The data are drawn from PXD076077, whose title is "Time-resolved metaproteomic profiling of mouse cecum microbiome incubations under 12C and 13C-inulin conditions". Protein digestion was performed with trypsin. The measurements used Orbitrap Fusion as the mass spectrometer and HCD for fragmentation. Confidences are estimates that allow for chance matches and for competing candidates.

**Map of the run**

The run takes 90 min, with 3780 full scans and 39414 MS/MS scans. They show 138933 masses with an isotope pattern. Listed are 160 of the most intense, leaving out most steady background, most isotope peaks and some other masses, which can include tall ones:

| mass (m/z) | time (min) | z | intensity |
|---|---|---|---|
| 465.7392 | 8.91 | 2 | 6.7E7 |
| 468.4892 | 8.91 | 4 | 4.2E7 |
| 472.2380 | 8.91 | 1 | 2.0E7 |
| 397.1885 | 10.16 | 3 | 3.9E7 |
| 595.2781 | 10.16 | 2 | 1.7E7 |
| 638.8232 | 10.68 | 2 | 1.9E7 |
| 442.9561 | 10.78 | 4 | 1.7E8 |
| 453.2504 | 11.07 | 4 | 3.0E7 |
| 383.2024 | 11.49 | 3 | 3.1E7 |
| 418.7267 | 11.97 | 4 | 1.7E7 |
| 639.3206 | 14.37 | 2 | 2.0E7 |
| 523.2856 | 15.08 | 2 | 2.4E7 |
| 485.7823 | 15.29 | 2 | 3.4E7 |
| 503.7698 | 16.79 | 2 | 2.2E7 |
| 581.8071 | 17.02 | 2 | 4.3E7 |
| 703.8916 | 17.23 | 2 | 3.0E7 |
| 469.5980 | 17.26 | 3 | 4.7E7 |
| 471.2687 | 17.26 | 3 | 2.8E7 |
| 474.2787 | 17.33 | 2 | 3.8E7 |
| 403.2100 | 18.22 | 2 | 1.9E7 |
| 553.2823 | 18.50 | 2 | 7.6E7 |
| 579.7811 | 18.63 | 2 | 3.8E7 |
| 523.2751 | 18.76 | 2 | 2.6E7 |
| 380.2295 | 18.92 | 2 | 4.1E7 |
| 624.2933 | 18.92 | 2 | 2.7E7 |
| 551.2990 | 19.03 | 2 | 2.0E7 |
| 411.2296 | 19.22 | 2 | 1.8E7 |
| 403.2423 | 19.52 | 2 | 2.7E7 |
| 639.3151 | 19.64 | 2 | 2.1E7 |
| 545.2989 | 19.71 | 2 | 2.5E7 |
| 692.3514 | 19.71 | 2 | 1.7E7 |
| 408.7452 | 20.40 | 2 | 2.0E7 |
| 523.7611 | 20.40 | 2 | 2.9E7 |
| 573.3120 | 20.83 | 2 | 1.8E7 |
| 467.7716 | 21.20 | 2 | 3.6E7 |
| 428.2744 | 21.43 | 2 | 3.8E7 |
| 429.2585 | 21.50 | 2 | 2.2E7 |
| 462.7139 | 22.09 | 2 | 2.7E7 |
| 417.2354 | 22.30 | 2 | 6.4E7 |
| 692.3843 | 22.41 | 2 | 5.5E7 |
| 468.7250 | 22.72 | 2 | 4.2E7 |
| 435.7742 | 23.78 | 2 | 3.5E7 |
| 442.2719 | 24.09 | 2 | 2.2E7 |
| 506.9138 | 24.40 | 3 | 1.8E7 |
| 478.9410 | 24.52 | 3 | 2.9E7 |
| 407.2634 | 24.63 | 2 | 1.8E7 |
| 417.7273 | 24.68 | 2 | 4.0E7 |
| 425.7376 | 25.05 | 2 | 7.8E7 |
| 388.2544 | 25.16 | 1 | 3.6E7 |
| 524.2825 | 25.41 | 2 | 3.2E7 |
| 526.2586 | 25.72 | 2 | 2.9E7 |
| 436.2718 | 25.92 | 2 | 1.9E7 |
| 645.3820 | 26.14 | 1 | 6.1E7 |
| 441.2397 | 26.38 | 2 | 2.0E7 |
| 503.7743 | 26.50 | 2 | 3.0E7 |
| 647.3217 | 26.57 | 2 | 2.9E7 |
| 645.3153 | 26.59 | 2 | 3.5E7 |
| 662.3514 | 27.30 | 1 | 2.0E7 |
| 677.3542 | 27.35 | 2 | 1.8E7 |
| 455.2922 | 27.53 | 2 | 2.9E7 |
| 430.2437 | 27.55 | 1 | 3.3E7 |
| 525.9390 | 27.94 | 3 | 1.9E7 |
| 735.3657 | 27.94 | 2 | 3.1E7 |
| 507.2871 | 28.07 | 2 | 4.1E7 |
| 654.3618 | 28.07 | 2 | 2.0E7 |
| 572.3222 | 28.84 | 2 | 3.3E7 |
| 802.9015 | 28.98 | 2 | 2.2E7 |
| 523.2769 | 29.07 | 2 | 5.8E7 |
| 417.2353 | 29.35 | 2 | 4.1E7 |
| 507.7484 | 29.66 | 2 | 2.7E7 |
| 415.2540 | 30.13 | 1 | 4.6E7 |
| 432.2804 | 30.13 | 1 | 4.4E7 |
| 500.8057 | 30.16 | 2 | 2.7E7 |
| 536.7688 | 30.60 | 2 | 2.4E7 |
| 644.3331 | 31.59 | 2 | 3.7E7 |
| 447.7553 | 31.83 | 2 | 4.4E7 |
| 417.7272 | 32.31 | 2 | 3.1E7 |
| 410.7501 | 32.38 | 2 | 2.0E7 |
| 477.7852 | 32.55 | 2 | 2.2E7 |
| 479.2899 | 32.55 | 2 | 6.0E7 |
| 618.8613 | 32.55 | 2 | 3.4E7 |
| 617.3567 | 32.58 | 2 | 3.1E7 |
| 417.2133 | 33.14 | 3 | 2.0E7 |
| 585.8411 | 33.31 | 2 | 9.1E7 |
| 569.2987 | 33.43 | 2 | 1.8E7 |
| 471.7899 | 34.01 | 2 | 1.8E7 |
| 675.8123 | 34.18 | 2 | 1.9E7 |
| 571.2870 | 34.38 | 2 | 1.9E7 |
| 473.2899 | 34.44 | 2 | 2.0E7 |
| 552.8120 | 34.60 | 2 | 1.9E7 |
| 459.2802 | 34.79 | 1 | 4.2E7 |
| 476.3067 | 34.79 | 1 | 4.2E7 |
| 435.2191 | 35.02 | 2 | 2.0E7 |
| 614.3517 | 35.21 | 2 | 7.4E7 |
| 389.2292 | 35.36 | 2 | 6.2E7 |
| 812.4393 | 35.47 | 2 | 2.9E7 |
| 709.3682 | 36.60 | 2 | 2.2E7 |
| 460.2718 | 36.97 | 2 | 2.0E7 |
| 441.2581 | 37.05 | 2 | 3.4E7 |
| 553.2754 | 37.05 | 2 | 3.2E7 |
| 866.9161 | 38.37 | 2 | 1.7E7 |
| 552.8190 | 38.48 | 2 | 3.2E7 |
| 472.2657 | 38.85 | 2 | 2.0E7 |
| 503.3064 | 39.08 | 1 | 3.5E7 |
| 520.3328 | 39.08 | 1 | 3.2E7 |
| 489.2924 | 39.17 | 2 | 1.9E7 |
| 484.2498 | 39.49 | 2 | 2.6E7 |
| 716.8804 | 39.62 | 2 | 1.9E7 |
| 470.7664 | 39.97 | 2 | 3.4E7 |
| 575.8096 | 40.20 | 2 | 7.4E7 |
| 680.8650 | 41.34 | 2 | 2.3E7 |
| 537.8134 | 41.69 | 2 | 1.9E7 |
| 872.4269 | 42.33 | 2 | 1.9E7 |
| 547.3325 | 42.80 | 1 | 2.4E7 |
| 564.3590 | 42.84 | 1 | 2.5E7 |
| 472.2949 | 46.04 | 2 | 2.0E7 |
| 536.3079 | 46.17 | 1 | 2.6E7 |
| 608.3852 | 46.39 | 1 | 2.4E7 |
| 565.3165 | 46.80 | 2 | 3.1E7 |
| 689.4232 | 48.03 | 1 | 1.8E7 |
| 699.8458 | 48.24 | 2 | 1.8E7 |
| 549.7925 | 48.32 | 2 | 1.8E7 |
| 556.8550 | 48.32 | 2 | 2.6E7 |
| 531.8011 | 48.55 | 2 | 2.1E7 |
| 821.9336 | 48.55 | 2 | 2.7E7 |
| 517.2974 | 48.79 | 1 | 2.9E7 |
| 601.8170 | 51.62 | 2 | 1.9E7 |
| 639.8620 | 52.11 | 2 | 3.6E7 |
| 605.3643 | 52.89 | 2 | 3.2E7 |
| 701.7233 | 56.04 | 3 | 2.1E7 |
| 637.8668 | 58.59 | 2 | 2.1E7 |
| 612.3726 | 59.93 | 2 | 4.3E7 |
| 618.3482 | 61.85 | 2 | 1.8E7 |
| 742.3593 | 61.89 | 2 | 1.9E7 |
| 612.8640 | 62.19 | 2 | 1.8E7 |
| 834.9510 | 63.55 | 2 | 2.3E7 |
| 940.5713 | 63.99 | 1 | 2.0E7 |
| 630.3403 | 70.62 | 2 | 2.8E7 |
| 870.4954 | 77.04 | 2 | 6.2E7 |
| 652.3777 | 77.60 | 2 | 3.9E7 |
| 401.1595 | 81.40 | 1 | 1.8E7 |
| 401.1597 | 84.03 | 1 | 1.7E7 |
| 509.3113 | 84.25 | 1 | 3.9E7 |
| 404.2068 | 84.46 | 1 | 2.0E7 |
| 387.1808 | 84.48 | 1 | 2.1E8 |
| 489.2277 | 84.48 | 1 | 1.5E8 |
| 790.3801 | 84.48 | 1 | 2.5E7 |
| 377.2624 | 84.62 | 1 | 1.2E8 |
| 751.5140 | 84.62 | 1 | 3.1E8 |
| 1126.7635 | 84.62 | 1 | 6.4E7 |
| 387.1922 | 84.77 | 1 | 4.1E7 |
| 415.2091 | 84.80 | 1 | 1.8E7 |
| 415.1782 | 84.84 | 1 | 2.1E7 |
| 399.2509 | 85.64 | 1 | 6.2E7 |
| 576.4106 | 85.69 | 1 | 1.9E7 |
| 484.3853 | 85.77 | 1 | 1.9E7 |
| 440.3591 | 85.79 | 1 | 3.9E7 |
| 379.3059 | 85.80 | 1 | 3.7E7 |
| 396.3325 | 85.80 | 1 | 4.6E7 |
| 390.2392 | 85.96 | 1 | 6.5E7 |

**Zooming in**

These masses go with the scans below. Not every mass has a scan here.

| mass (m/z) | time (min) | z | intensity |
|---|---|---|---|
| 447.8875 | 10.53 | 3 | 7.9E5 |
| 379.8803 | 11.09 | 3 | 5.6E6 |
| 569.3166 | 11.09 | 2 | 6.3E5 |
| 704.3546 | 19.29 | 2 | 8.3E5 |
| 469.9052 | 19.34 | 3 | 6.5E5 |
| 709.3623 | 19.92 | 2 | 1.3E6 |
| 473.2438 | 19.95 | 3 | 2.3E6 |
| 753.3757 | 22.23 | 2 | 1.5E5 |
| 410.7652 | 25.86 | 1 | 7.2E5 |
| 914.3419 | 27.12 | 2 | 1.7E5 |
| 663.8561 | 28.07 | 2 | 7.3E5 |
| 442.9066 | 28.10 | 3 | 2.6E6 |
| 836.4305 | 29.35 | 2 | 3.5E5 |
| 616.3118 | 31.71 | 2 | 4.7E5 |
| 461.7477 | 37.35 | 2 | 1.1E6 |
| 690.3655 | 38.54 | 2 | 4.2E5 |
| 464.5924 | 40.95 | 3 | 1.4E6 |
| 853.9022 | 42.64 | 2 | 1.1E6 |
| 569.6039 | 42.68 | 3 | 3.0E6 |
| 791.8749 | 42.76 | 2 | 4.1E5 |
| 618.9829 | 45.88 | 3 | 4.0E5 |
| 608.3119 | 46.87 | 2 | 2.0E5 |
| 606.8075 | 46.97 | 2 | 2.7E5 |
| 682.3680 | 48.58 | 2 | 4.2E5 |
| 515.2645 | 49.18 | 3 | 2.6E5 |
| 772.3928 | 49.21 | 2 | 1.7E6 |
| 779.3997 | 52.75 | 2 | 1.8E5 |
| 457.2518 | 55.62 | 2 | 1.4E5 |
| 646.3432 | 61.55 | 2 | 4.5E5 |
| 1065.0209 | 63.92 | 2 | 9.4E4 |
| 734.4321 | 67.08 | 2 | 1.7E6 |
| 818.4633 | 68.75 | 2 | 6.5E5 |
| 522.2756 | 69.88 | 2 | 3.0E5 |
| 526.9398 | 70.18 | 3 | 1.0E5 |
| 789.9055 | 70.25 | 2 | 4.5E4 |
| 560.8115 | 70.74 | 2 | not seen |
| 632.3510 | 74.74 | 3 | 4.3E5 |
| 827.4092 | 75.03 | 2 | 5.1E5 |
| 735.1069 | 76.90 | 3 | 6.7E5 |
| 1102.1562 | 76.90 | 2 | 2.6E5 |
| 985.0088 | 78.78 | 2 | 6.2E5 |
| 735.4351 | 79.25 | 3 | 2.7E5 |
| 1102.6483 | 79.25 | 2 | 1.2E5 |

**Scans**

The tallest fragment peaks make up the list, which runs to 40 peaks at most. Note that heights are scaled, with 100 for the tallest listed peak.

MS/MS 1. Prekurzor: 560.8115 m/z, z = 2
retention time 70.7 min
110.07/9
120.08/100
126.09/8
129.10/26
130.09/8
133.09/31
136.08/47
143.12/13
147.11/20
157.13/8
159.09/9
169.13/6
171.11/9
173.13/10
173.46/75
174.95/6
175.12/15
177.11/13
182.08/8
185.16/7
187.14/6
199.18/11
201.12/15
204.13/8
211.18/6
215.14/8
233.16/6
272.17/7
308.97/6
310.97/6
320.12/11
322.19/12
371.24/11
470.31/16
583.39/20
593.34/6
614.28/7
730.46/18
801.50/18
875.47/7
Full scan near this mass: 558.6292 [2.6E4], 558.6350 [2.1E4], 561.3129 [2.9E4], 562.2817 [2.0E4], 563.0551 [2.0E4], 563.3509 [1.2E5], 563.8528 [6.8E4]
Fragment annotation: y1 +R = 175.12 | y2 +P = 272.17 | y3 +V = 371.24 | y4 +V = 470.31 | y5 +L = 583.39 | y6 +F = 730.46 | y7 +A = 801.50 | b3 +DGF = 320.12 | imm F = 120.08
Peptide call: DGFAFLVVPR
Est. probability: 99%

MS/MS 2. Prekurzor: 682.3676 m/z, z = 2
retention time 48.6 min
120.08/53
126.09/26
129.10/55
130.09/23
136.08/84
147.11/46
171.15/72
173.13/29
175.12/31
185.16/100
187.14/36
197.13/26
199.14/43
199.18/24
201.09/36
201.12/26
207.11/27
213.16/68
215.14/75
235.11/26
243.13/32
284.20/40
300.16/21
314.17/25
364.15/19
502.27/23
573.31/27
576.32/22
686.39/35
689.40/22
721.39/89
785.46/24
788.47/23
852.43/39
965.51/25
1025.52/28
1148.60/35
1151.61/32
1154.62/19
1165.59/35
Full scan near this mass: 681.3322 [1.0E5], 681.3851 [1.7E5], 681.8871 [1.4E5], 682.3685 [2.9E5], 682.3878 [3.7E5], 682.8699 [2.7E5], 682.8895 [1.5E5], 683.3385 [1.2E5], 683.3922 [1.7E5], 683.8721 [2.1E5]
Fragment annotation: y1 +K = 147.11 | y7 = 721.39 | y8 +M = 852.43 | y9 +L = 965.51 | y11 +AE = 1165.59 | b2 +VV = 199.14 | y1-18 = 129.10 | y1-17 = 130.09 | a2 = 171.15 | int(VAE) = 300.16 | int(AEL) = 314.17 | imm Y = 136.08
Peptide call: VVAELMPYSGGLK
Est. probability: 90%

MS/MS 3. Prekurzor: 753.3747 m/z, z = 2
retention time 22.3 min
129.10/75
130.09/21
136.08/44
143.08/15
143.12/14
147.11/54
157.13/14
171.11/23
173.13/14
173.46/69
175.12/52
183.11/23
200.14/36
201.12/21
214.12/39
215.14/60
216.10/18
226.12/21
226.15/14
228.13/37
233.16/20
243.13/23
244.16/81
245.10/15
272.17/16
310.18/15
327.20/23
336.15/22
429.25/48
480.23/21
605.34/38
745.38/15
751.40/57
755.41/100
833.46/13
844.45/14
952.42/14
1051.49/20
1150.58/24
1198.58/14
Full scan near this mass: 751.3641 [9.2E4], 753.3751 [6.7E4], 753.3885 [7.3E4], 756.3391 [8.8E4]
Fragment annotation: y1 +K = 147.11 | y4 +PQG = 429.25 | y8 = 952.42 | y9 +V = 1051.49 | b2 +QV = 228.13 | b3 +V = 327.20 | y1-18 = 129.10 | y1-17 = 130.09 | b3-17 = 310.18 | a2 = 200.14 | imm Y = 136.08
Peptide call: QVVQVYC[Carbamidomethyl]EAPQGK
Est. probability: 99%

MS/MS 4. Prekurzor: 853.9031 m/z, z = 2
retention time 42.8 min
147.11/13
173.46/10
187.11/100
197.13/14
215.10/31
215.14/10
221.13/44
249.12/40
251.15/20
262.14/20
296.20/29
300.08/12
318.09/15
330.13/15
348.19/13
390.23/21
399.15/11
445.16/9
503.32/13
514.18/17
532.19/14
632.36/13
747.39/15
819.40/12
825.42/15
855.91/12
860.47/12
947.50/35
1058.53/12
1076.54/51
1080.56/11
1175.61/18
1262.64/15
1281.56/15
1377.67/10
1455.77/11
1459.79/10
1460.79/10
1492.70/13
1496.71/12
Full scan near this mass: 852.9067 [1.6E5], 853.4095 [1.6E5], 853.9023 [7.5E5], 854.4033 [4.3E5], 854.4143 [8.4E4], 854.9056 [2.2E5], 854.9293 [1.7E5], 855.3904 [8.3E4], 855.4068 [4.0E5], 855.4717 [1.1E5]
Fragment annotation: y1 +K = 147.11 | y2 +D = 262.14 | y3 +K = 390.23 | y4 +L = 503.32 | y5 +E = 632.36 | y6 +D = 747.39 | y7 +L = 860.47 | y8 +S = 947.50 | y9 +E = 1076.54 | y10 +V = 1175.61 | y11 +S = 1262.64 | y12 +D = 1377.67 | y13 +D = 1492.70 | b2 +DV = 215.10 | b3 +D = 330.13 | b4 +D = 445.16 | b5 +S = 532.19 | y9-18 = 1058.53 | b5-18 = 514.18 | a2 = 187.11 | int(DDS-18) = 300.08 | int(DDS) = 318.09
Peptide call: DVDDSVESLDELKDK
Est. probability: 99%

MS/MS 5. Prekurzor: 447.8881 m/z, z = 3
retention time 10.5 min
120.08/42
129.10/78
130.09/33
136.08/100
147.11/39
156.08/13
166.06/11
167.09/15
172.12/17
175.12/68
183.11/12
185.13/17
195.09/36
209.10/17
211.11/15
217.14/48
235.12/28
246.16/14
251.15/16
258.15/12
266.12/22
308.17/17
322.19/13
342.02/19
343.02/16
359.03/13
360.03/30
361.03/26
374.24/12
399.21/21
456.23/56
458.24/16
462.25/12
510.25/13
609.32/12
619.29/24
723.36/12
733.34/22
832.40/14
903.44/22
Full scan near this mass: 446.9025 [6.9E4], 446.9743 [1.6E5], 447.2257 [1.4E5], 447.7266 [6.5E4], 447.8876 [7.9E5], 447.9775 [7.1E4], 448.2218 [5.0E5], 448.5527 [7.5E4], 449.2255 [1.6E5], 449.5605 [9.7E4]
Fragment annotation: y1 +R = 175.12 | y3 +SH = 399.21 | y4 +G = 456.23 | y5 +Y = 619.29 | y6 +N = 733.34 | y7 +V = 832.40 | y8 +A = 903.44 | b5 = 510.25 | b6 +V = 609.32 | b7 +N = 723.36 | a2 = 217.14 | int(GH-28) = 167.09 | int(GH) = 195.09 | int(HA) = 209.10 | int(GHA) = 266.12 | int(LGH) = 308.17 | imm Y = 136.08
Peptide call: MLGHAVNYGSHR
Est. probability: 99%

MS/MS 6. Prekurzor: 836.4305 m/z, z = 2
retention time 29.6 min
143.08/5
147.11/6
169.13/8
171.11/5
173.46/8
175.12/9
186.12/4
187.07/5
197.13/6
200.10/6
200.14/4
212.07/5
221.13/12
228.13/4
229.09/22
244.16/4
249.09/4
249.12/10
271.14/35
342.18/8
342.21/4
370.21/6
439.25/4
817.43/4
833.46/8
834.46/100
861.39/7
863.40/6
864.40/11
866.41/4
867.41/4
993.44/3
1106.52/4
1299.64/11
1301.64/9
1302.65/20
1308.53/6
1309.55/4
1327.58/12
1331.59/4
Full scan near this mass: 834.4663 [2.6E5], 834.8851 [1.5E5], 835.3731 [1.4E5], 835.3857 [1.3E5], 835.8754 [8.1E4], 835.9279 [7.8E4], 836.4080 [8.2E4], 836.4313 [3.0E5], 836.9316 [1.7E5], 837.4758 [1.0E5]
Fragment annotation: y1 +K = 147.11 | y8 = 861.39 | y12 = 1299.64 | b2 +AA = 143.08 | b3 +Q = 271.14 | b4 +V = 370.21 | y2-18 = 200.14 | a4 = 342.21
Peptide call: AAQVPVLEPSDSQEAK via the M+3 peak
Est. probability: 55%

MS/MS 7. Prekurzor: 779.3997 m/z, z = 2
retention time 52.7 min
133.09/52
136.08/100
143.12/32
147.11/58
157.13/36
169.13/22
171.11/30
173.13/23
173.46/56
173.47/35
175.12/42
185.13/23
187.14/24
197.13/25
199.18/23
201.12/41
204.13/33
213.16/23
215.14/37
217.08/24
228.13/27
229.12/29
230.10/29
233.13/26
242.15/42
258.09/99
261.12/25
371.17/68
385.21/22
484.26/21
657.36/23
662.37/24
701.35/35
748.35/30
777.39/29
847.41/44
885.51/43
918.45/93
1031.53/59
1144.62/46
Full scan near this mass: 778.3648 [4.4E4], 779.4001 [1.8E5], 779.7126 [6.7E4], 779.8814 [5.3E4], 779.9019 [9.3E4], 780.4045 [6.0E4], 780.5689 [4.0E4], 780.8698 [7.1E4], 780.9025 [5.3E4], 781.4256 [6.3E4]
Fragment annotation: no assignments
Peptide call: no reliable match

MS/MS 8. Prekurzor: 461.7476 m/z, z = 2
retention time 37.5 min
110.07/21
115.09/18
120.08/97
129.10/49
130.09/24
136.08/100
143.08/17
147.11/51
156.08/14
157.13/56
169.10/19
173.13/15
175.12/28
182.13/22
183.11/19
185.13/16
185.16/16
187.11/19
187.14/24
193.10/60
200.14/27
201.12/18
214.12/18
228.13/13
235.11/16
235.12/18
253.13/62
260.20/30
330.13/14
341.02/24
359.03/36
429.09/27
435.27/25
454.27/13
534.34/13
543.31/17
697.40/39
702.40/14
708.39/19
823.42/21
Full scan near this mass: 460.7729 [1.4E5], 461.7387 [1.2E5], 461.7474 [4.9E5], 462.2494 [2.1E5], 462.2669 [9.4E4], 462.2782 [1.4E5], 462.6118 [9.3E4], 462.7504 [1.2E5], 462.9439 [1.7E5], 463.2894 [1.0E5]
Fragment annotation: y1 +K = 147.11 | y6 = 708.39 | y7 +D = 823.42 | b3 +VDD = 330.13 | y1-18 = 129.10 | y1-17 = 130.09 | a2 = 187.11 | imm F = 120.08
Peptide call: VDDIFSVK
Est. probability: 98%

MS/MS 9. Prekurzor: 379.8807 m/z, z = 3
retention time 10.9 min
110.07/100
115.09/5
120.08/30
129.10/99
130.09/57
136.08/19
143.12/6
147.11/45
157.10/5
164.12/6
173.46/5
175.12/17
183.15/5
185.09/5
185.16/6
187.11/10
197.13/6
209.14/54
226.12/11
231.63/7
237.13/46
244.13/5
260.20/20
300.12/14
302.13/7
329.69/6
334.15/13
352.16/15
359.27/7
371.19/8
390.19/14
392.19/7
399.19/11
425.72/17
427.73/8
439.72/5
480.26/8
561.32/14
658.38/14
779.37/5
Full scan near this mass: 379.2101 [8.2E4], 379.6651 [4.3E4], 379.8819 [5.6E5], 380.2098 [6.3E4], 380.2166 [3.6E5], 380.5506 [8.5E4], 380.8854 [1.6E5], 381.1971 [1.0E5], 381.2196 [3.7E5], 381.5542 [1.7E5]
Fragment annotation: y1 +K = 147.11 | y2 +L = 260.20 | y3 +V = 359.27 | y5 +SD = 561.32 | y6 +P = 658.38 | y6^2+ = 329.69 | b2 +HV = 237.13 | b3 +D = 352.16 | b4 +K = 480.26 | b7 +PSD = 779.37 | b7^2+ = 390.19 | b8^2+ +V = 439.72 | y1-18 = 129.10 | y1-17 = 130.09 | b3-18 = 334.15 | b4-18^2+ = 231.63 | a2 = 209.14 | int(PS-28) = 157.10 | int(PS) = 185.09 | int(DK) = 244.13 | int(PSD) = 300.12 | int(SDV) = 302.13 | int(PSDV) = 399.19 | imm H = 110.07
Peptide call: HVDKPSDVLK
Est. probability: 99%

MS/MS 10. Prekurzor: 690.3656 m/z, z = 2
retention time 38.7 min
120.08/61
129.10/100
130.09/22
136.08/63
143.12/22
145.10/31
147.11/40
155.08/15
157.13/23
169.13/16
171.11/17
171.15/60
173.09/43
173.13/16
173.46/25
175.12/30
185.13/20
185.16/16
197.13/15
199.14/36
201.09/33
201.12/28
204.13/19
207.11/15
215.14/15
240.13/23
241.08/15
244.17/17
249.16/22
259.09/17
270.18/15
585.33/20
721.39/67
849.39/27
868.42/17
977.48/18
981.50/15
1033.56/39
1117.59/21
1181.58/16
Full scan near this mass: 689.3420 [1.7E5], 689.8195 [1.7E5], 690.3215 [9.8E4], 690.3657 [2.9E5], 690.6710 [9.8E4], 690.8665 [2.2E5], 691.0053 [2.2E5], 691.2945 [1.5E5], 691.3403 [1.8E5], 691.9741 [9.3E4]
Compared with scan 2, this peptide measures about 16.00 Da heavier. Shared peaks include that scan's b2, y1 and y7. Moved by the same mass: that scan's y8 to 868.42, y9 to 981.50, y11 to 1181.58.
Fragment annotation: y1 +K = 147.11 | y7 = 721.39 | y8 +M[Oxidation] = 868.42 | y9 +L = 981.50 | y11 +AE = 1181.58 | b2 +VV = 199.14 | b3 +A = 270.18 | y1-18 = 129.10 | y1-17 = 130.09 | y11-64 = 1117.59 | a2 = 171.15 | imm Y = 136.08
Peptide call: VVAELM[Oxidation]PYSGGLK
Est. probability: 99%

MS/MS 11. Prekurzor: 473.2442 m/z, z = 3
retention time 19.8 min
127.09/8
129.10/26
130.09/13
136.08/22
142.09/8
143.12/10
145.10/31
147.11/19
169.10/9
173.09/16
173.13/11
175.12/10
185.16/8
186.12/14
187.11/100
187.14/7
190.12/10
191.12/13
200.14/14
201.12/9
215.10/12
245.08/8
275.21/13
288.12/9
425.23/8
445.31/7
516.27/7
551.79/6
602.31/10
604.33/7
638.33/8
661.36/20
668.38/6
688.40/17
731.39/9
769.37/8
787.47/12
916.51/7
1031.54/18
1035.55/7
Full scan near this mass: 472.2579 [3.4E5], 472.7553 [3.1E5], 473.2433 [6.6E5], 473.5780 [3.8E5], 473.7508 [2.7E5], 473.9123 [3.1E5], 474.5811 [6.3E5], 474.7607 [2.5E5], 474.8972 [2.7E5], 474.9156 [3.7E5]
Fragment annotation: y1 +K = 147.11 | y2 +K = 275.21 | y4 +AV = 445.31 | y6 +NE = 688.40 | y7 +V = 787.47 | y8 +E = 916.51 | y9 +D = 1031.54 | y9^2+ = 516.27 | y10^2+ +A = 551.79 | y11^2+ +T = 602.31 | b2 +DV = 215.10 | y1-18 = 129.10 | y1-17 = 130.09 | a2 = 187.11 | int(TA-28) = 145.10 | int(TA) = 173.09 | int(VT-28) = 173.13 | int(VT) = 201.12 | int(DE) = 245.08 | int(TAD) = 288.12
Peptide call: DVTADEVNEAVKK
Est. probability: 99%

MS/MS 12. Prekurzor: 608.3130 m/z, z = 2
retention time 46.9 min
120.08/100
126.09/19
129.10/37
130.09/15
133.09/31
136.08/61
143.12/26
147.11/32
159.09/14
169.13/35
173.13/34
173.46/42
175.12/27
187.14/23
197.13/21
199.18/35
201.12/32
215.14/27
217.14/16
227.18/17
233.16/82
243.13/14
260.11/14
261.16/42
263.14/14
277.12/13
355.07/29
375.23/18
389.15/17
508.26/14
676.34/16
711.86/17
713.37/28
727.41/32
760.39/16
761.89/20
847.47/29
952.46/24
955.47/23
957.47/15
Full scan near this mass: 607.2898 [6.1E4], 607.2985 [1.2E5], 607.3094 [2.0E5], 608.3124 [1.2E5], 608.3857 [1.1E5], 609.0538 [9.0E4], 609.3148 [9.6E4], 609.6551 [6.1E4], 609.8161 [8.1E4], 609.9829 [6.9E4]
Fragment annotation: y1 +K = 147.11 | y7 = 676.34 | b2 +IF = 261.16 | b9 = 952.46 | y1-18 = 129.10 | y1-17 = 130.09 | a2 = 233.16 | imm F = 120.08
Peptide call: IFFEAAMAANK via the M+3 peak
Est. probability: 65%

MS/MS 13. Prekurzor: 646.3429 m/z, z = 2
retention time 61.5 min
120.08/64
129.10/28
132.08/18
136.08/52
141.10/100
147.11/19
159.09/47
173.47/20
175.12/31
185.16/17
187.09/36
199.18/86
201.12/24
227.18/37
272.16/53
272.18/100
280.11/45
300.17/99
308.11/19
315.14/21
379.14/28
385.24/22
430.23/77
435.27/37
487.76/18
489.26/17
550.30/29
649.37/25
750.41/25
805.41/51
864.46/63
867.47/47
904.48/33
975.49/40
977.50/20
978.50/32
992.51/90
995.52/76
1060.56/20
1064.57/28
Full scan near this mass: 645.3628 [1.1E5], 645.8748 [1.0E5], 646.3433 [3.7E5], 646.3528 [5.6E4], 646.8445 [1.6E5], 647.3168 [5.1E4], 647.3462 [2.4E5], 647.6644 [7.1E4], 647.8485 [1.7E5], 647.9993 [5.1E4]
Fragment annotation: y1 +R = 175.12 | y3 +LF = 435.27 | y4 +D = 550.30 | y5 +V = 649.37 | y6 +T = 750.41 | y7 +N = 864.46 | y8 +Q = 992.51 | b2 +LW = 300.17 | y8-17 = 975.49 | y8-18^2+ = 487.76 | a2 = 272.18 | imm F = 120.08 | imm W = 159.09
Peptide call: LWQNTVDLFR
Est. probability: 99%

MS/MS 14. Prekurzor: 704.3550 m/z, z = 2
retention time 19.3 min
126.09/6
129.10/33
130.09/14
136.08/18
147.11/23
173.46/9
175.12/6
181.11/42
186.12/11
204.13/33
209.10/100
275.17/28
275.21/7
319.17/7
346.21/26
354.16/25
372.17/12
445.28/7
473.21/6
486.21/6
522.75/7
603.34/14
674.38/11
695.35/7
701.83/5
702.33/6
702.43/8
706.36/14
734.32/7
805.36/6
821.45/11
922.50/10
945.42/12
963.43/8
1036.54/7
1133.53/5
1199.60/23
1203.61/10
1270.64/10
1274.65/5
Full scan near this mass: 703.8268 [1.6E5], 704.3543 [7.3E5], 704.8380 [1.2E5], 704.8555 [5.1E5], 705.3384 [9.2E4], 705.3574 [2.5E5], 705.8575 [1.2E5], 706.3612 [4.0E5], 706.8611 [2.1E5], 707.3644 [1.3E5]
Fragment annotation: y1 +K = 147.11 | y2 +G = 204.13 | y3 +A = 275.17 | y4 +A = 346.21 | y5 +V = 445.28 | y7 +GT = 603.34 | y8 +A = 674.38 | y9 +F = 821.45 | y10 +T = 922.50 | y11 +N = 1036.54 | y12 +Y = 1199.60 | y13 +A = 1270.64 | b2 +HA = 209.10 | b3 +Y = 372.17 | b4 +N = 486.21 | b6 +TF = 734.32 | b7 +A = 805.36 | b9 +GT = 963.43 | b11 +VA = 1133.53 | y1-18 = 129.10 | y1-17 = 130.09 | y2-18 = 186.12 | b3-18 = 354.16 | b9-18 = 945.42 | b9-18^2+ = 473.21 | b10-18^2+ = 522.75 | a2 = 181.11 | prec-18^2+ = 695.35 | imm Y = 136.08
Peptide call: HAYNTFAGTVAAGK
Est. probability: 99%

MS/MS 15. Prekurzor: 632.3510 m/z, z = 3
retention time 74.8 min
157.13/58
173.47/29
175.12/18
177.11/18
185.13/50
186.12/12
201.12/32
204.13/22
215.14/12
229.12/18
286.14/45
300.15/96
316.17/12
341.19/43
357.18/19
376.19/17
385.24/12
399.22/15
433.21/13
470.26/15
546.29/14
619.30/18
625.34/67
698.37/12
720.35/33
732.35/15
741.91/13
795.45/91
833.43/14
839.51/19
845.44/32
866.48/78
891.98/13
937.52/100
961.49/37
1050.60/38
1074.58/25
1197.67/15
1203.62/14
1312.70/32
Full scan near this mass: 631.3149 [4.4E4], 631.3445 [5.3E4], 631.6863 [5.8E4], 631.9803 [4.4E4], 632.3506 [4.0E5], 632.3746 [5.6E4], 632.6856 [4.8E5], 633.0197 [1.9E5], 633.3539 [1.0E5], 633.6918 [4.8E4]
Fragment annotation: y2 +GK = 204.13 | y3 +H = 341.19 | y6 +GNI = 625.34 | y8 +GI = 795.45 | y9 +A = 866.48 | y10 +A = 937.52 | y11 +L = 1050.60 | y12 +F = 1197.67 | y13 +D = 1312.70 | y15^2+ +GI = 741.91 | b2 +IA = 185.13 | b3 +D = 300.15 | b5 +LG = 470.26 | b7 +ID = 698.37 | b8 +F = 845.44 | y2-18 = 186.12 | a2 = 157.13 | int(DL-28) = 201.12 | int(DL) = 229.12 | int(DLG) = 286.14 | int(ADLG) = 357.18 | int(IDF) = 376.19 | int(DLGI) = 399.22 | int(GIDF) = 433.21
Peptide call: IADLGIDFLAAGIGNIHGK
Est. probability: 99%

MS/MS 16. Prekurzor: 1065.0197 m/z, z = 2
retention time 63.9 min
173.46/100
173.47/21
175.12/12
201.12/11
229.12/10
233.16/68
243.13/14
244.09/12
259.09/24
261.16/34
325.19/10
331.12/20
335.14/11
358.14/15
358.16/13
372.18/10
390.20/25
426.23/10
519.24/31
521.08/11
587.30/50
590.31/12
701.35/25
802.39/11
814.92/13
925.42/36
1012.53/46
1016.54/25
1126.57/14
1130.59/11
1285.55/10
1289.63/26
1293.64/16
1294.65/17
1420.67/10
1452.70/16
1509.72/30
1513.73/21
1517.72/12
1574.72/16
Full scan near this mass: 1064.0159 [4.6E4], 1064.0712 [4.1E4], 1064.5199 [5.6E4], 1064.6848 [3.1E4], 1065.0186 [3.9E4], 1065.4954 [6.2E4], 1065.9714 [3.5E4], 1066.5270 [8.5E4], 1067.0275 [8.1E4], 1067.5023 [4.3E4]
Fragment annotation: y5 = 587.30 | y6 +N = 701.35 | y7 +T = 802.39 | y9 +PL = 1012.53 | y10 +N = 1126.57 | y11 +Y = 1289.63 | y12 +Y = 1452.70 | y13 +G = 1509.72 | b2 +FI = 261.16 | b3 +E = 390.20 | b4 +E = 519.24 | y16-17^2+ = 925.42 | a2 = 233.16 | int(EV-28) = 201.12 | int(EV) = 229.12 | int(IE) = 243.13 | int(EE) = 259.09 | int(NPL) = 325.19 | int(EEV) = 358.16 | int(IEE) = 372.18 | int(NPLT) = 426.23
Peptide call: FIEEVGYYNPLTNPDEVK via the M+2 peak
Est. probability: 99%

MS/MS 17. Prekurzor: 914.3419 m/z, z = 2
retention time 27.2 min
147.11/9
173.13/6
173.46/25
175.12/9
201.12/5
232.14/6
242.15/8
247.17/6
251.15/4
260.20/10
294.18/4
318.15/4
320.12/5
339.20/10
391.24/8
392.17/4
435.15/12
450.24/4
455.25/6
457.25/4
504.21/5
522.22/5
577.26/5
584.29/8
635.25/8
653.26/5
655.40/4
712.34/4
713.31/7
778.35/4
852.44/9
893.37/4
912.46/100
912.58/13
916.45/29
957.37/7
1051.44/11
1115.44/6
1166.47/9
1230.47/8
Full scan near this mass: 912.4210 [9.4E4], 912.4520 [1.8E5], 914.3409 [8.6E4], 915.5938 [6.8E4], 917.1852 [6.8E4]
Fragment annotation: y1 +R = 175.12 | y2 +G = 232.14 | y6 = 713.31 | y8 +DE = 957.37 | y10 +SA = 1115.44 | y11 +D = 1230.47 | b3 +FGD = 320.12 | b4 +D = 435.15 | y7-64 = 778.35 | y8-64 = 893.37 | y10-64 = 1051.44 | y11-64 = 1166.47
Peptide call: FGDDYDSADEGNM[Oxidation]YGR
Est. probability: 90%

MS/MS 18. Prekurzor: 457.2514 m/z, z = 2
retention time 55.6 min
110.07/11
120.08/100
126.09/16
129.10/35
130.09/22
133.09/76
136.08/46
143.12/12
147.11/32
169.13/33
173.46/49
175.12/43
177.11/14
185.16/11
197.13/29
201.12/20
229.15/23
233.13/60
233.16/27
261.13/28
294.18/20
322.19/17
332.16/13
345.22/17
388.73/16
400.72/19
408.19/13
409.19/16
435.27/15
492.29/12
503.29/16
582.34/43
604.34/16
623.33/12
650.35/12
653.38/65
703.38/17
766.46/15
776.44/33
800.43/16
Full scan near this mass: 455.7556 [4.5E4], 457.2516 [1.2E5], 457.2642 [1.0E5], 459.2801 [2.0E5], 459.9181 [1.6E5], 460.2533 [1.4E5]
Fragment annotation: y1 +R = 175.12 | y3 +FI = 435.27 | y4 +F = 582.34 | y5 +A = 653.38 | y6 +L = 766.46 | b2 +M[Oxidation]L = 261.13 | b3 +A = 332.16 | b2-64 = 197.13 | a2 = 233.13 | imm F = 120.08
Peptide call: M[Oxidation]LAFFIR
Est. probability: 85%

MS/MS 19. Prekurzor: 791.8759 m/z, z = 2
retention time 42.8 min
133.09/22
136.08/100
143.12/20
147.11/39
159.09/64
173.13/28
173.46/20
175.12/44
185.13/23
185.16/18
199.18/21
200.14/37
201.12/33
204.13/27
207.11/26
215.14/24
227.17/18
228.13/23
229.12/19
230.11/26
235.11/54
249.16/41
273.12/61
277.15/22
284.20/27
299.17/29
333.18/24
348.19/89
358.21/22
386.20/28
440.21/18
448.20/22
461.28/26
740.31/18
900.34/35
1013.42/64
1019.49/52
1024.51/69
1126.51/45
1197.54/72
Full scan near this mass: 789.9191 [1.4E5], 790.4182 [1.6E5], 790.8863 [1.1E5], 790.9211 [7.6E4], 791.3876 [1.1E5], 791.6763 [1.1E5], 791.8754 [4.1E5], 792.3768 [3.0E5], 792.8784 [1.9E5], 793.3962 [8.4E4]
Fragment annotation: y1 +K = 147.11 | y3 +GE = 333.18 | y4 +D = 448.20 | y6 +YE = 740.31 | y7 +C[Carbamidomethyl] = 900.34 | y8 +I = 1013.42 | y9 +L = 1126.51 | y10 +A = 1197.54 | b3 +SAN = 273.12 | b4 +I = 386.20 | b5-17 = 440.21 | a4 = 358.21 | int(ANI) = 299.17 | imm Y = 136.08
Peptide call: SANIALIC[Carbamidomethyl]YEDGEK
Est. probability: 99%

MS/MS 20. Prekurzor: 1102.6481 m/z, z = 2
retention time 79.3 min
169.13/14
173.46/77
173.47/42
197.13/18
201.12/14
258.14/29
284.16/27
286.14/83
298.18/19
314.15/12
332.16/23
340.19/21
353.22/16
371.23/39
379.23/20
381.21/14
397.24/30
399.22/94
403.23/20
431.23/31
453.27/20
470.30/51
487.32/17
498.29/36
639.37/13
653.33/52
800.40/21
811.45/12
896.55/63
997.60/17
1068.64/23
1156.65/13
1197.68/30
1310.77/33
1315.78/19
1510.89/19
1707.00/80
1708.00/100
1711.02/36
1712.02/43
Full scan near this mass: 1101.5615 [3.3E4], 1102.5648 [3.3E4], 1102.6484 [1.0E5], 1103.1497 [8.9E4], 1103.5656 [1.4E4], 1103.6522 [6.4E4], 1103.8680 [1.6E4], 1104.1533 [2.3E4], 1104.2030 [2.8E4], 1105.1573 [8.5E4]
Fragment annotation: y4 = 487.32 | y8 = 896.55 | y9 +T = 997.60 | y10 +A = 1068.64 | y11 +E = 1197.68 | y12 +I = 1310.77 | y14 +TV = 1510.89 | y16 +PV = 1707.00 | b3 +N[Deamidated]GI = 286.14 | b4 +L = 399.22 | b5 +V = 498.29 | y4-17 = 470.30 | b4-18 = 381.21 | a3 = 258.14 | a4 = 371.23 | int(VP-28) = 169.13 | int(VP) = 197.13 | int(VT) = 201.12 | int(PVT) = 298.18 | int(VPVT) = 397.24 | int(PVTVIE) = 639.37 | y16 isotope = 1708.00
Peptide call: N[Deamidated]GILVPVTVIEATPNVVLQVK
Est. probability: 90%

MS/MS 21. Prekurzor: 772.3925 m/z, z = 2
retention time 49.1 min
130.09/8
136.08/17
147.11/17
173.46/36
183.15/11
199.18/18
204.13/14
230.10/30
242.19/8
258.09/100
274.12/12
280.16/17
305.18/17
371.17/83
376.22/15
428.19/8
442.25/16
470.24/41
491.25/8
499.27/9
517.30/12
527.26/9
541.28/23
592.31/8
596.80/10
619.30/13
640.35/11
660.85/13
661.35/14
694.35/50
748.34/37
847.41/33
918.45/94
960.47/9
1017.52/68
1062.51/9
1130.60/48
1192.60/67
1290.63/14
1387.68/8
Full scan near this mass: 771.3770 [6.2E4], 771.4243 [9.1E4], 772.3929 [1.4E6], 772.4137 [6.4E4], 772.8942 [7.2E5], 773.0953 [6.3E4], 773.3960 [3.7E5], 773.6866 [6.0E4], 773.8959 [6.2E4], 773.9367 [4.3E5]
Fragment annotation: y1 +K = 147.11 | y2 +G = 204.13 | y3 +T = 305.18 | y4 +A = 376.22 | y5 +D = 491.25 | y6 +Q = 619.30 | y7 +E = 748.34 | y8 +V = 847.41 | y9 +A = 918.45 | y10 +V = 1017.52 | y11 +L = 1130.60 | y12 +C[Carbamidomethyl] = 1290.63 | y13 +P = 1387.68 | y13^2+ = 694.35 | b5 = 527.26 | y1-17 = 130.09 | a5 = 499.27 | int(PC[Carbamidomethyl]-28) = 230.10 | int(PC[Carbamidomethyl]) = 258.09 | int(C[Carbamidomethyl]L) = 274.12 | int(PC[Carbamidomethyl]L) = 371.17 | int(VPC[Carbamidomethyl]L) = 470.24 | int(PC[Carbamidomethyl]LVA) = 541.28 | int(PC[Carbamidomethyl]LVAV) = 640.35
Peptide call: GVPC[Carbamidomethyl]LVAVEQDATGK
Est. probability: 99%

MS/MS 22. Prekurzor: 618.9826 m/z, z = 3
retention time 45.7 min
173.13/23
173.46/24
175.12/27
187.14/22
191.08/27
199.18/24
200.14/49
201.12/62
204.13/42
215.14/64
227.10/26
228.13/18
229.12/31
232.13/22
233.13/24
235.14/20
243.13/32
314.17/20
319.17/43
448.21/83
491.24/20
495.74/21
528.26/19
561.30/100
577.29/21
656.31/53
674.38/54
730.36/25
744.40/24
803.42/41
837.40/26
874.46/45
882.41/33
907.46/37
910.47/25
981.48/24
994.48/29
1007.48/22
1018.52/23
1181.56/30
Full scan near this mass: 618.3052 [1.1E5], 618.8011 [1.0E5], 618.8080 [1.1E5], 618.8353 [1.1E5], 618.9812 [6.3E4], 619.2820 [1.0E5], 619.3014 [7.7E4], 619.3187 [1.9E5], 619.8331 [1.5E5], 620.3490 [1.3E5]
Fragment annotation: y1 +R = 175.12 | y3 +SG = 319.17 | y4 +E = 448.21 | y5 +I = 561.30 | y6 +L = 674.38 | y7 +E = 803.42 | y8 +A = 874.46 | b4 = 528.26 | b5 +Q = 656.31 | b7 +PE = 882.41 | b8 +V = 981.48 | b8^2+ = 491.24 | b10 +AE = 1181.56 | int(VQ-28) = 200.14 | int(EV-28) = 201.12 | int(EL-28) = 215.14 | int(PE) = 227.10 | int(VQ) = 228.13 | int(EV) = 229.12 | int(EL) = 243.13 | int(AEL) = 314.17
Peptide call: YQHVQPEVAELIESGR
Est. probability: 99%

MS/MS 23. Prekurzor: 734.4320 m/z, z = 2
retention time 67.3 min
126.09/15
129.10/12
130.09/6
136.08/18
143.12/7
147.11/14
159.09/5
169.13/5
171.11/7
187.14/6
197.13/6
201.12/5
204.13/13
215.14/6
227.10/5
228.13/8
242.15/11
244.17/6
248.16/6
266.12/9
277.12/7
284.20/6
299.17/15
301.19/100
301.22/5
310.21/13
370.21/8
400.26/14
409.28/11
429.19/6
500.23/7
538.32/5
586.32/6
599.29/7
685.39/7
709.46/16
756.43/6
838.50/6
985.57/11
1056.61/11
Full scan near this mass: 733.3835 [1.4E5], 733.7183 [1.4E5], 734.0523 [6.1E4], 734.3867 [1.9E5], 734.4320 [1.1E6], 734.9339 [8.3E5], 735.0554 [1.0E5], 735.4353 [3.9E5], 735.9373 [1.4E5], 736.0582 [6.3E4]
Fragment annotation: y1 +K = 147.11 | y2 +G = 204.13 | y3 +P = 301.19 | y4 +V = 400.26 | y7 +PVL = 709.46 | y8 +E = 838.50 | y9 +F = 985.57 | y10 +A = 1056.61 | b2 +LG = 171.11 | b3 +I = 284.20 | y1-18 = 129.10 | y1-17 = 130.09 | a2 = 143.12 | int(PV-28) = 169.13 | int(PV) = 197.13 | int(EP) = 227.10 | int(IQ) = 242.15 | int(FE) = 277.12 | int(GIQ) = 299.17 | int(PVL) = 310.21 | int(GIQA) = 370.21 | int(PVLV) = 409.28
Peptide call: LGIQAFEPVLVPGK
Est. probability: 99%

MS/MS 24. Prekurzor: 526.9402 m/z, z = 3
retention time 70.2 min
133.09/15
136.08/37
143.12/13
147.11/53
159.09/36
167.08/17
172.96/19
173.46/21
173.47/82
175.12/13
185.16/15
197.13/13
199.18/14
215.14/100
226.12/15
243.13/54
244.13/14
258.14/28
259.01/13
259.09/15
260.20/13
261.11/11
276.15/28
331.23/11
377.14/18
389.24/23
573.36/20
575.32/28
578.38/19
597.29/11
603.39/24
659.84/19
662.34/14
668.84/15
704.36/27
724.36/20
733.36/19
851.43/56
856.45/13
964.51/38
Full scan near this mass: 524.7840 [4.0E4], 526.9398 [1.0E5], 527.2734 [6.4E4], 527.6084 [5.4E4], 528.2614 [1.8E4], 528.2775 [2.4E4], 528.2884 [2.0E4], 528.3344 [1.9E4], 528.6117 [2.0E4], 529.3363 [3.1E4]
Fragment annotation: y1 +K = 147.11 | y2 +E = 276.15 | y3 +L = 389.24 | y4 +W = 575.32 | y5 +E = 704.36 | y6 +F = 851.43 | y7 +I = 964.51 | y10^2+ +EDK = 668.84 | y11^2+ +E = 733.36 | b2 +LE = 243.13 | y2-18 = 258.14 | y10-18^2+ = 659.84 | y11-18^2+ = 724.36 | b5-18 = 597.29 | a2 = 215.14 | int(DK) = 244.13 | int(EE) = 259.09 | imm W = 159.09
Peptide call: LEEDKIFEWLEK
Est. probability: 99%

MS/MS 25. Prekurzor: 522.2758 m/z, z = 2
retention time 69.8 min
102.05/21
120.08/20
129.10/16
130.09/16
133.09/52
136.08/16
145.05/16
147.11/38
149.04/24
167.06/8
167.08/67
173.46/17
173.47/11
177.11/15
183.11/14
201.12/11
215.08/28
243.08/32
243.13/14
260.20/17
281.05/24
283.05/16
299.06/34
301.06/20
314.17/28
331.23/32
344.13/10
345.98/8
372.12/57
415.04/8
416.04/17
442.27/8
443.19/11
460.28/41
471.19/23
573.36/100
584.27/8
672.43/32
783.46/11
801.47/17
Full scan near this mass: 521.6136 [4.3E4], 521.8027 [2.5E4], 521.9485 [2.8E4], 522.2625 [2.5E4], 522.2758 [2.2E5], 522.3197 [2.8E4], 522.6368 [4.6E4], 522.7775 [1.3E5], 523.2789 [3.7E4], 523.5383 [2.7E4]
Fragment annotation: no assignments
Peptide call: not identified

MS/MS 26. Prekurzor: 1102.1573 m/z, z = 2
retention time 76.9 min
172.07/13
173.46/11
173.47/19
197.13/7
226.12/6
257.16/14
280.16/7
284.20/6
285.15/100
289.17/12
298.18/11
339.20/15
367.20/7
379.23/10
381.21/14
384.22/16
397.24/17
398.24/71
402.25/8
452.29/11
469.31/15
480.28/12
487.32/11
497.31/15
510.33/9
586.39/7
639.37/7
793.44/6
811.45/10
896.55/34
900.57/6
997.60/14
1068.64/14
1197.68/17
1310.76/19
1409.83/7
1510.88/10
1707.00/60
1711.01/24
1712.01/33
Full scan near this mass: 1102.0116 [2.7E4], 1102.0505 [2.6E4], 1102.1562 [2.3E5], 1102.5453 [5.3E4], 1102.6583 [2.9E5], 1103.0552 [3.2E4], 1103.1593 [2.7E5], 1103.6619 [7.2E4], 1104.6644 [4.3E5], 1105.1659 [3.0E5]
Compared with scan 20, the neutral mass is about 0.98 Da lighter. Recurring here: that scan's y4, y8, y9, y10, y11, y12, y14 and y16. Shifted by that mass: scan 20's b3 to 285.15, b4 to 398.24, b5 to 497.31.
Fragment annotation: y4 = 487.32 | y5 +V = 586.39 | y8 +PNV = 896.55 | y9 +T = 997.60 | y10 +A = 1068.64 | y11 +E = 1197.68 | y12 +I = 1310.76 | y13 +V = 1409.83 | y14 +T = 1510.88 | y16 +PV = 1707.00 | b2 +NG = 172.07 | b3 +I = 285.15 | b4 +L = 398.24 | b5 +V = 497.31 | y4-18 = 469.31 | b4-17 = 381.21 | b5-17 = 480.28 | a3 = 257.16 | int(VP) = 197.13 | int(PVT-18) = 280.16 | int(GIL) = 284.20 | int(PVT) = 298.18 | int(VPVT) = 397.24 | int(PVTVI) = 510.33 | int(PVTVIE) = 639.37
Peptide call: NGILVPVTVIEATPNVVLQVK
Est. probability: 99%

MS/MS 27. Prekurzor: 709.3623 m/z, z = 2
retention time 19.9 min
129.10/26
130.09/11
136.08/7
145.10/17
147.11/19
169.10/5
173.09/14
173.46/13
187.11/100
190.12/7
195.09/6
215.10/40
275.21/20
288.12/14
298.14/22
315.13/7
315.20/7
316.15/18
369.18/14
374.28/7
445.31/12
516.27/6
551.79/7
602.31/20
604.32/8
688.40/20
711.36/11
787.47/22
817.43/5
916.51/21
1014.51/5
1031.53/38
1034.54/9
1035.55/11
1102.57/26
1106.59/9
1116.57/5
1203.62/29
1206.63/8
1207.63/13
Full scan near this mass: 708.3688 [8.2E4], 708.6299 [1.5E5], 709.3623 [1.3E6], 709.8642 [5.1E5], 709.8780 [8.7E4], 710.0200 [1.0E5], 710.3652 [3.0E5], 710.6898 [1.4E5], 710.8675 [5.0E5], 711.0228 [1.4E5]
The same neutral mass as scan 11, at another charge and at about the same time. Recurring here: that scan's y4, y6, y7, y8, y9, y9^2+, y10^2+ and y11^2+.
Fragment annotation: y1 +K = 147.11 | y2 +K = 275.21 | y3 +V = 374.28 | y4 +A = 445.31 | y6 +NE = 688.40 | y7 +V = 787.47 | y8 +E = 916.51 | y9 +D = 1031.53 | y9^2+ = 516.27 | y10 +A = 1102.57 | y10^2+ = 551.79 | y11 +T = 1203.62 | y11^2+ = 602.31 | b2 +DV = 215.10 | b3 +T = 316.15 | y1-18 = 129.10 | y1-17 = 130.09 | y9-17 = 1014.51 | b3-18 = 298.14 | b4-18 = 369.18 | a2 = 187.11 | int(TA-28) = 145.10 | int(TA) = 173.09 | int(TAD) = 288.12 | int(NEA) = 315.13
Peptide call: DVTADEVNEAVKK
Est. probability: 99%

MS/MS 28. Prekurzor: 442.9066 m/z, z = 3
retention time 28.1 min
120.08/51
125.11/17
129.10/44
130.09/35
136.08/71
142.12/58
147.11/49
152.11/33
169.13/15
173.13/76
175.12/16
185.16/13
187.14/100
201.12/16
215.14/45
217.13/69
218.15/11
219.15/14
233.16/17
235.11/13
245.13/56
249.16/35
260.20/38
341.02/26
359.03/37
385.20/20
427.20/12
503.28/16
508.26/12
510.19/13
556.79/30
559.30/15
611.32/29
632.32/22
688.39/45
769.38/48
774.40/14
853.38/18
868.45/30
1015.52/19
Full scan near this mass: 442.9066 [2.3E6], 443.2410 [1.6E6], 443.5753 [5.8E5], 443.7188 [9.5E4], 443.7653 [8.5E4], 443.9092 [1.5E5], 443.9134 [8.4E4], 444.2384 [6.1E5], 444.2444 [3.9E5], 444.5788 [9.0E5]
Fragment annotation: y1 +K = 147.11 | y2 +L = 260.20 | y4 +NE = 503.28 | y5 +E = 632.32 | y6 +H = 769.38 | y6^2+ = 385.20 | y7 +V = 868.45 | y8 +F = 1015.52 | y8^2+ = 508.26 | y9^2+ +P = 556.79 | b2 +LT = 215.14 | y1-18 = 129.10 | y1-17 = 130.09 | a2 = 187.14 | int(HENE) = 510.19 | imm F = 120.08
Peptide call: LTPFVHENELK
Est. probability: 99%

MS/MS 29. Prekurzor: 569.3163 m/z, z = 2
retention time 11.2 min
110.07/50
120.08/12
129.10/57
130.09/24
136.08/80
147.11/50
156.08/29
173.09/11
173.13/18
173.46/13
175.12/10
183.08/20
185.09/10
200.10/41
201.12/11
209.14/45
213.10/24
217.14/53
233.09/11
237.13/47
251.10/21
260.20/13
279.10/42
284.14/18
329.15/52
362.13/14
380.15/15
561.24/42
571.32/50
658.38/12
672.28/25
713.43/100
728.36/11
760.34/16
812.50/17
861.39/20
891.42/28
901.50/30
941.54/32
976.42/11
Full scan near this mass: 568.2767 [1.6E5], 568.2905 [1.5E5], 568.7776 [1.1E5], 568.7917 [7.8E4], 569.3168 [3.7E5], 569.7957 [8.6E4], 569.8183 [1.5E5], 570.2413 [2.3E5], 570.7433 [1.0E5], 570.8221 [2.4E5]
Same neutral mass as scan 9, at another charge and at about the same time. Shared peaks include that scan's b2, y1, y2 and y6.
Fragment annotation: y1 +K = 147.11 | y2 +L = 260.20 | y6 = 658.38 | y8 +DK = 901.50 | b2 +HV = 237.13 | y1-18 = 129.10 | y1-17 = 130.09 | a2 = 209.14 | imm H = 110.07
Peptide call: HVDKPSDVLK
Est. probability: 90%

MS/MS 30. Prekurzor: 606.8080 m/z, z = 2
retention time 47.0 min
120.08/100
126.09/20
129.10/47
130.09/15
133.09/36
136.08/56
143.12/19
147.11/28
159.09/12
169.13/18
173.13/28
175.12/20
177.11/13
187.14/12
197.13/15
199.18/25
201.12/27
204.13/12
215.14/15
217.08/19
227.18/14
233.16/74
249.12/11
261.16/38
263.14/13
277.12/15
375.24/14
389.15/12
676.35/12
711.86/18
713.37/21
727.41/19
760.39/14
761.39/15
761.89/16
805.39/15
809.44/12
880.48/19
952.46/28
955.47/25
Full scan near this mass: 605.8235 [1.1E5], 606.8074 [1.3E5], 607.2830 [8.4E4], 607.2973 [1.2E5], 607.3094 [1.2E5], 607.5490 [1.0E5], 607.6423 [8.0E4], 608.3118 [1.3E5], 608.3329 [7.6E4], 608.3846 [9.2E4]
Fragment annotation: y1 +K = 147.11 | y7 = 676.35 | y8 +E = 805.39 | b2 +IF = 261.16 | b9 = 952.46 | y1-18 = 129.10 | y1-17 = 130.09 | a2 = 233.16 | imm F = 120.08
Peptide call: IFFEAAMAANK
Est. probability: 99%

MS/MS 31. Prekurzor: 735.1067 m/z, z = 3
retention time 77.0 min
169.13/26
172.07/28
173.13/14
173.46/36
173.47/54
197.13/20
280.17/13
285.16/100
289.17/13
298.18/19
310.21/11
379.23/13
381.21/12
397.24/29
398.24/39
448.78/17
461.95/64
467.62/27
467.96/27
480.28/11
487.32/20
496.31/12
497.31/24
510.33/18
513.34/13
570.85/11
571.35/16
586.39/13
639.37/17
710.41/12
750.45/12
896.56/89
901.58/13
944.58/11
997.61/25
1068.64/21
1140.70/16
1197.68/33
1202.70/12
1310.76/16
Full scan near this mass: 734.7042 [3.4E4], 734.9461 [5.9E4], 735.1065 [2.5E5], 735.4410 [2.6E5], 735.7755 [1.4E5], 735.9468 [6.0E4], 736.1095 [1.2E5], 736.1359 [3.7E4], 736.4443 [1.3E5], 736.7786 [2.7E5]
The same neutral mass as scan 26, in a different charge state and at about the same time. Recurring here: that scan's b5, y4, y5, y8, y9, y10, y11 and y12.
Fragment annotation: y4 = 487.32 | y5 +V = 586.39 | y8 +PNV = 896.56 | y8^2+ = 448.78 | y9 +T = 997.61 | y10 +A = 1068.64 | y11 +E = 1197.68 | y12 +I = 1310.76 | b2 +NG = 172.07 | b3 +I = 285.16 | b4 +L = 398.24 | b5 +V = 497.31 | b4-17 = 381.21 | b5-17 = 480.28 | int(VP-28) = 169.13 | int(VP) = 197.13 | int(PVT-18) = 280.17 | int(PVT) = 298.18 | int(LVP) = 310.21 | int(VPVT) = 397.24 | int(PVTVI) = 510.33 | int(PVTVIE) = 639.37
Peptide call: NGILVPVTVIEATPNVVLQVK
Est. probability: 99%

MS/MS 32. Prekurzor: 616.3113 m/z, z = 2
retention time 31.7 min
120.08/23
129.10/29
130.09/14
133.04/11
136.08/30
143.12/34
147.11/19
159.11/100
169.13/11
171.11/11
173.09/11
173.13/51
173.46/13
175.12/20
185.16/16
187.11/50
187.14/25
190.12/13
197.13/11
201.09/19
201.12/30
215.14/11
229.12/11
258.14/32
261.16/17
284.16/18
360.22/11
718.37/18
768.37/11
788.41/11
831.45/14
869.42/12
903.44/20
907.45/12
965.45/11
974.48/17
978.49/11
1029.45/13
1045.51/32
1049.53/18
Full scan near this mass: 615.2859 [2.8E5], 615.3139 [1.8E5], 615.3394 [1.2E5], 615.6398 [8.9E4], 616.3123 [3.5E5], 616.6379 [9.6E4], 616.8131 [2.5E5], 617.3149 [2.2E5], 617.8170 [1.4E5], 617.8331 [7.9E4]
Fragment annotation: y1 +K = 147.11 | y2 +N = 261.16 | y3 +V = 360.22 | y7 = 788.41 | y8 +D = 903.44 | y9 +A = 974.48 | y10 +A = 1045.51 | b2 +SV = 187.11 | b3 +A = 258.14 | y1-18 = 129.10 | y1-17 = 130.09 | a2 = 159.11
Peptide call: SVAADAEDIVNK
Est. probability: 99%

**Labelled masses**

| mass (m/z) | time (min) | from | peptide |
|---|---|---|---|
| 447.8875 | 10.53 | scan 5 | MLGHAVNYGSHR |
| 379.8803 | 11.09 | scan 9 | HVDKPSDVLK |
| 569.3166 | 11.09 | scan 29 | HVDKPSDVLK |
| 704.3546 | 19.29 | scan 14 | HAYNTFAGTVAAGK |
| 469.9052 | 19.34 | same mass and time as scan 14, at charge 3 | HAYNTFAGTVAAGK |
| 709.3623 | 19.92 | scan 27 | DVTADEVNEAVKK |
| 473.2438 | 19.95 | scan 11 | DVTADEVNEAVKK |
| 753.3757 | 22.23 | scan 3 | QVVQVYC[Carbamidomethyl]EAPQGK |
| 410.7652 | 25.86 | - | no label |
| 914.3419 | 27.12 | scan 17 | FGDDYDSADEGNM[Oxidation]YGR |
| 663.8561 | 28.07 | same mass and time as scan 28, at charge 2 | LTPFVHENELK |
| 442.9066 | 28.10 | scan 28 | LTPFVHENELK |
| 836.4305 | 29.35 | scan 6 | AAQVPVLEPSDSQEAK via the M+3 peak (uncertain) |
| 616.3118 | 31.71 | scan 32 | SVAADAEDIVNK |
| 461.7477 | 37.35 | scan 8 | VDDIFSVK |
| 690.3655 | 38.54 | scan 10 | VVAELM[Oxidation]PYSGGLK |
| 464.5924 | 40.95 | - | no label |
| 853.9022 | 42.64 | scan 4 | DVDDSVESLDELKDK |
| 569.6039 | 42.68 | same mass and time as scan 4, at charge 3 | DVDDSVESLDELKDK |
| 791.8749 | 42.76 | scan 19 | SANIALIC[Carbamidomethyl]YEDGEK |
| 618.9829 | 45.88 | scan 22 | YQHVQPEVAELIESGR |
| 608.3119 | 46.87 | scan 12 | IFFEAAMAANK via the M+3 peak (uncertain) |
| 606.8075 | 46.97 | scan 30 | IFFEAAMAANK |
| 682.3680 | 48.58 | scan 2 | VVAELMPYSGGLK |
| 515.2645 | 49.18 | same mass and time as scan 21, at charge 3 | GVPC[Carbamidomethyl]LVAVEQDATGK |
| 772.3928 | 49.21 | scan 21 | GVPC[Carbamidomethyl]LVAVEQDATGK |
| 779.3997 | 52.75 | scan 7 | no label |
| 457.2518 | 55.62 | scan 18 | M[Oxidation]LAFFIR |
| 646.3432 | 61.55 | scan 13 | LWQNTVDLFR |
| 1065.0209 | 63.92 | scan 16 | FIEEVGYYNPLTNPDEVK via the M+2 peak |
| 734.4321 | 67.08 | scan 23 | LGIQAFEPVLVPGK |
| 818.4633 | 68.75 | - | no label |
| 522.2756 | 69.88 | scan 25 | no label |
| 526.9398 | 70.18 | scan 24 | LEEDKIFEWLEK |
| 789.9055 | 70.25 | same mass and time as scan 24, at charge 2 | LEEDKIFEWLEK |
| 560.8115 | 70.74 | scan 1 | DGFAFLVVPR |
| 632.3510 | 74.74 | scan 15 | IADLGIDFLAAGIGNIHGK |
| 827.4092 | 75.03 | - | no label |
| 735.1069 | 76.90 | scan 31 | NGILVPVTVIEATPNVVLQVK |
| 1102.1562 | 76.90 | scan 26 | NGILVPVTVIEATPNVVLQVK |
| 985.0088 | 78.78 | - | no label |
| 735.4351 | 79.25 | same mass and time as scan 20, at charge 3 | N[Deamidated]GILVPVTVIEATPNVVLQVK |
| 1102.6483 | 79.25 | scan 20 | N[Deamidated]GILVPVTVIEATPNVVLQVK |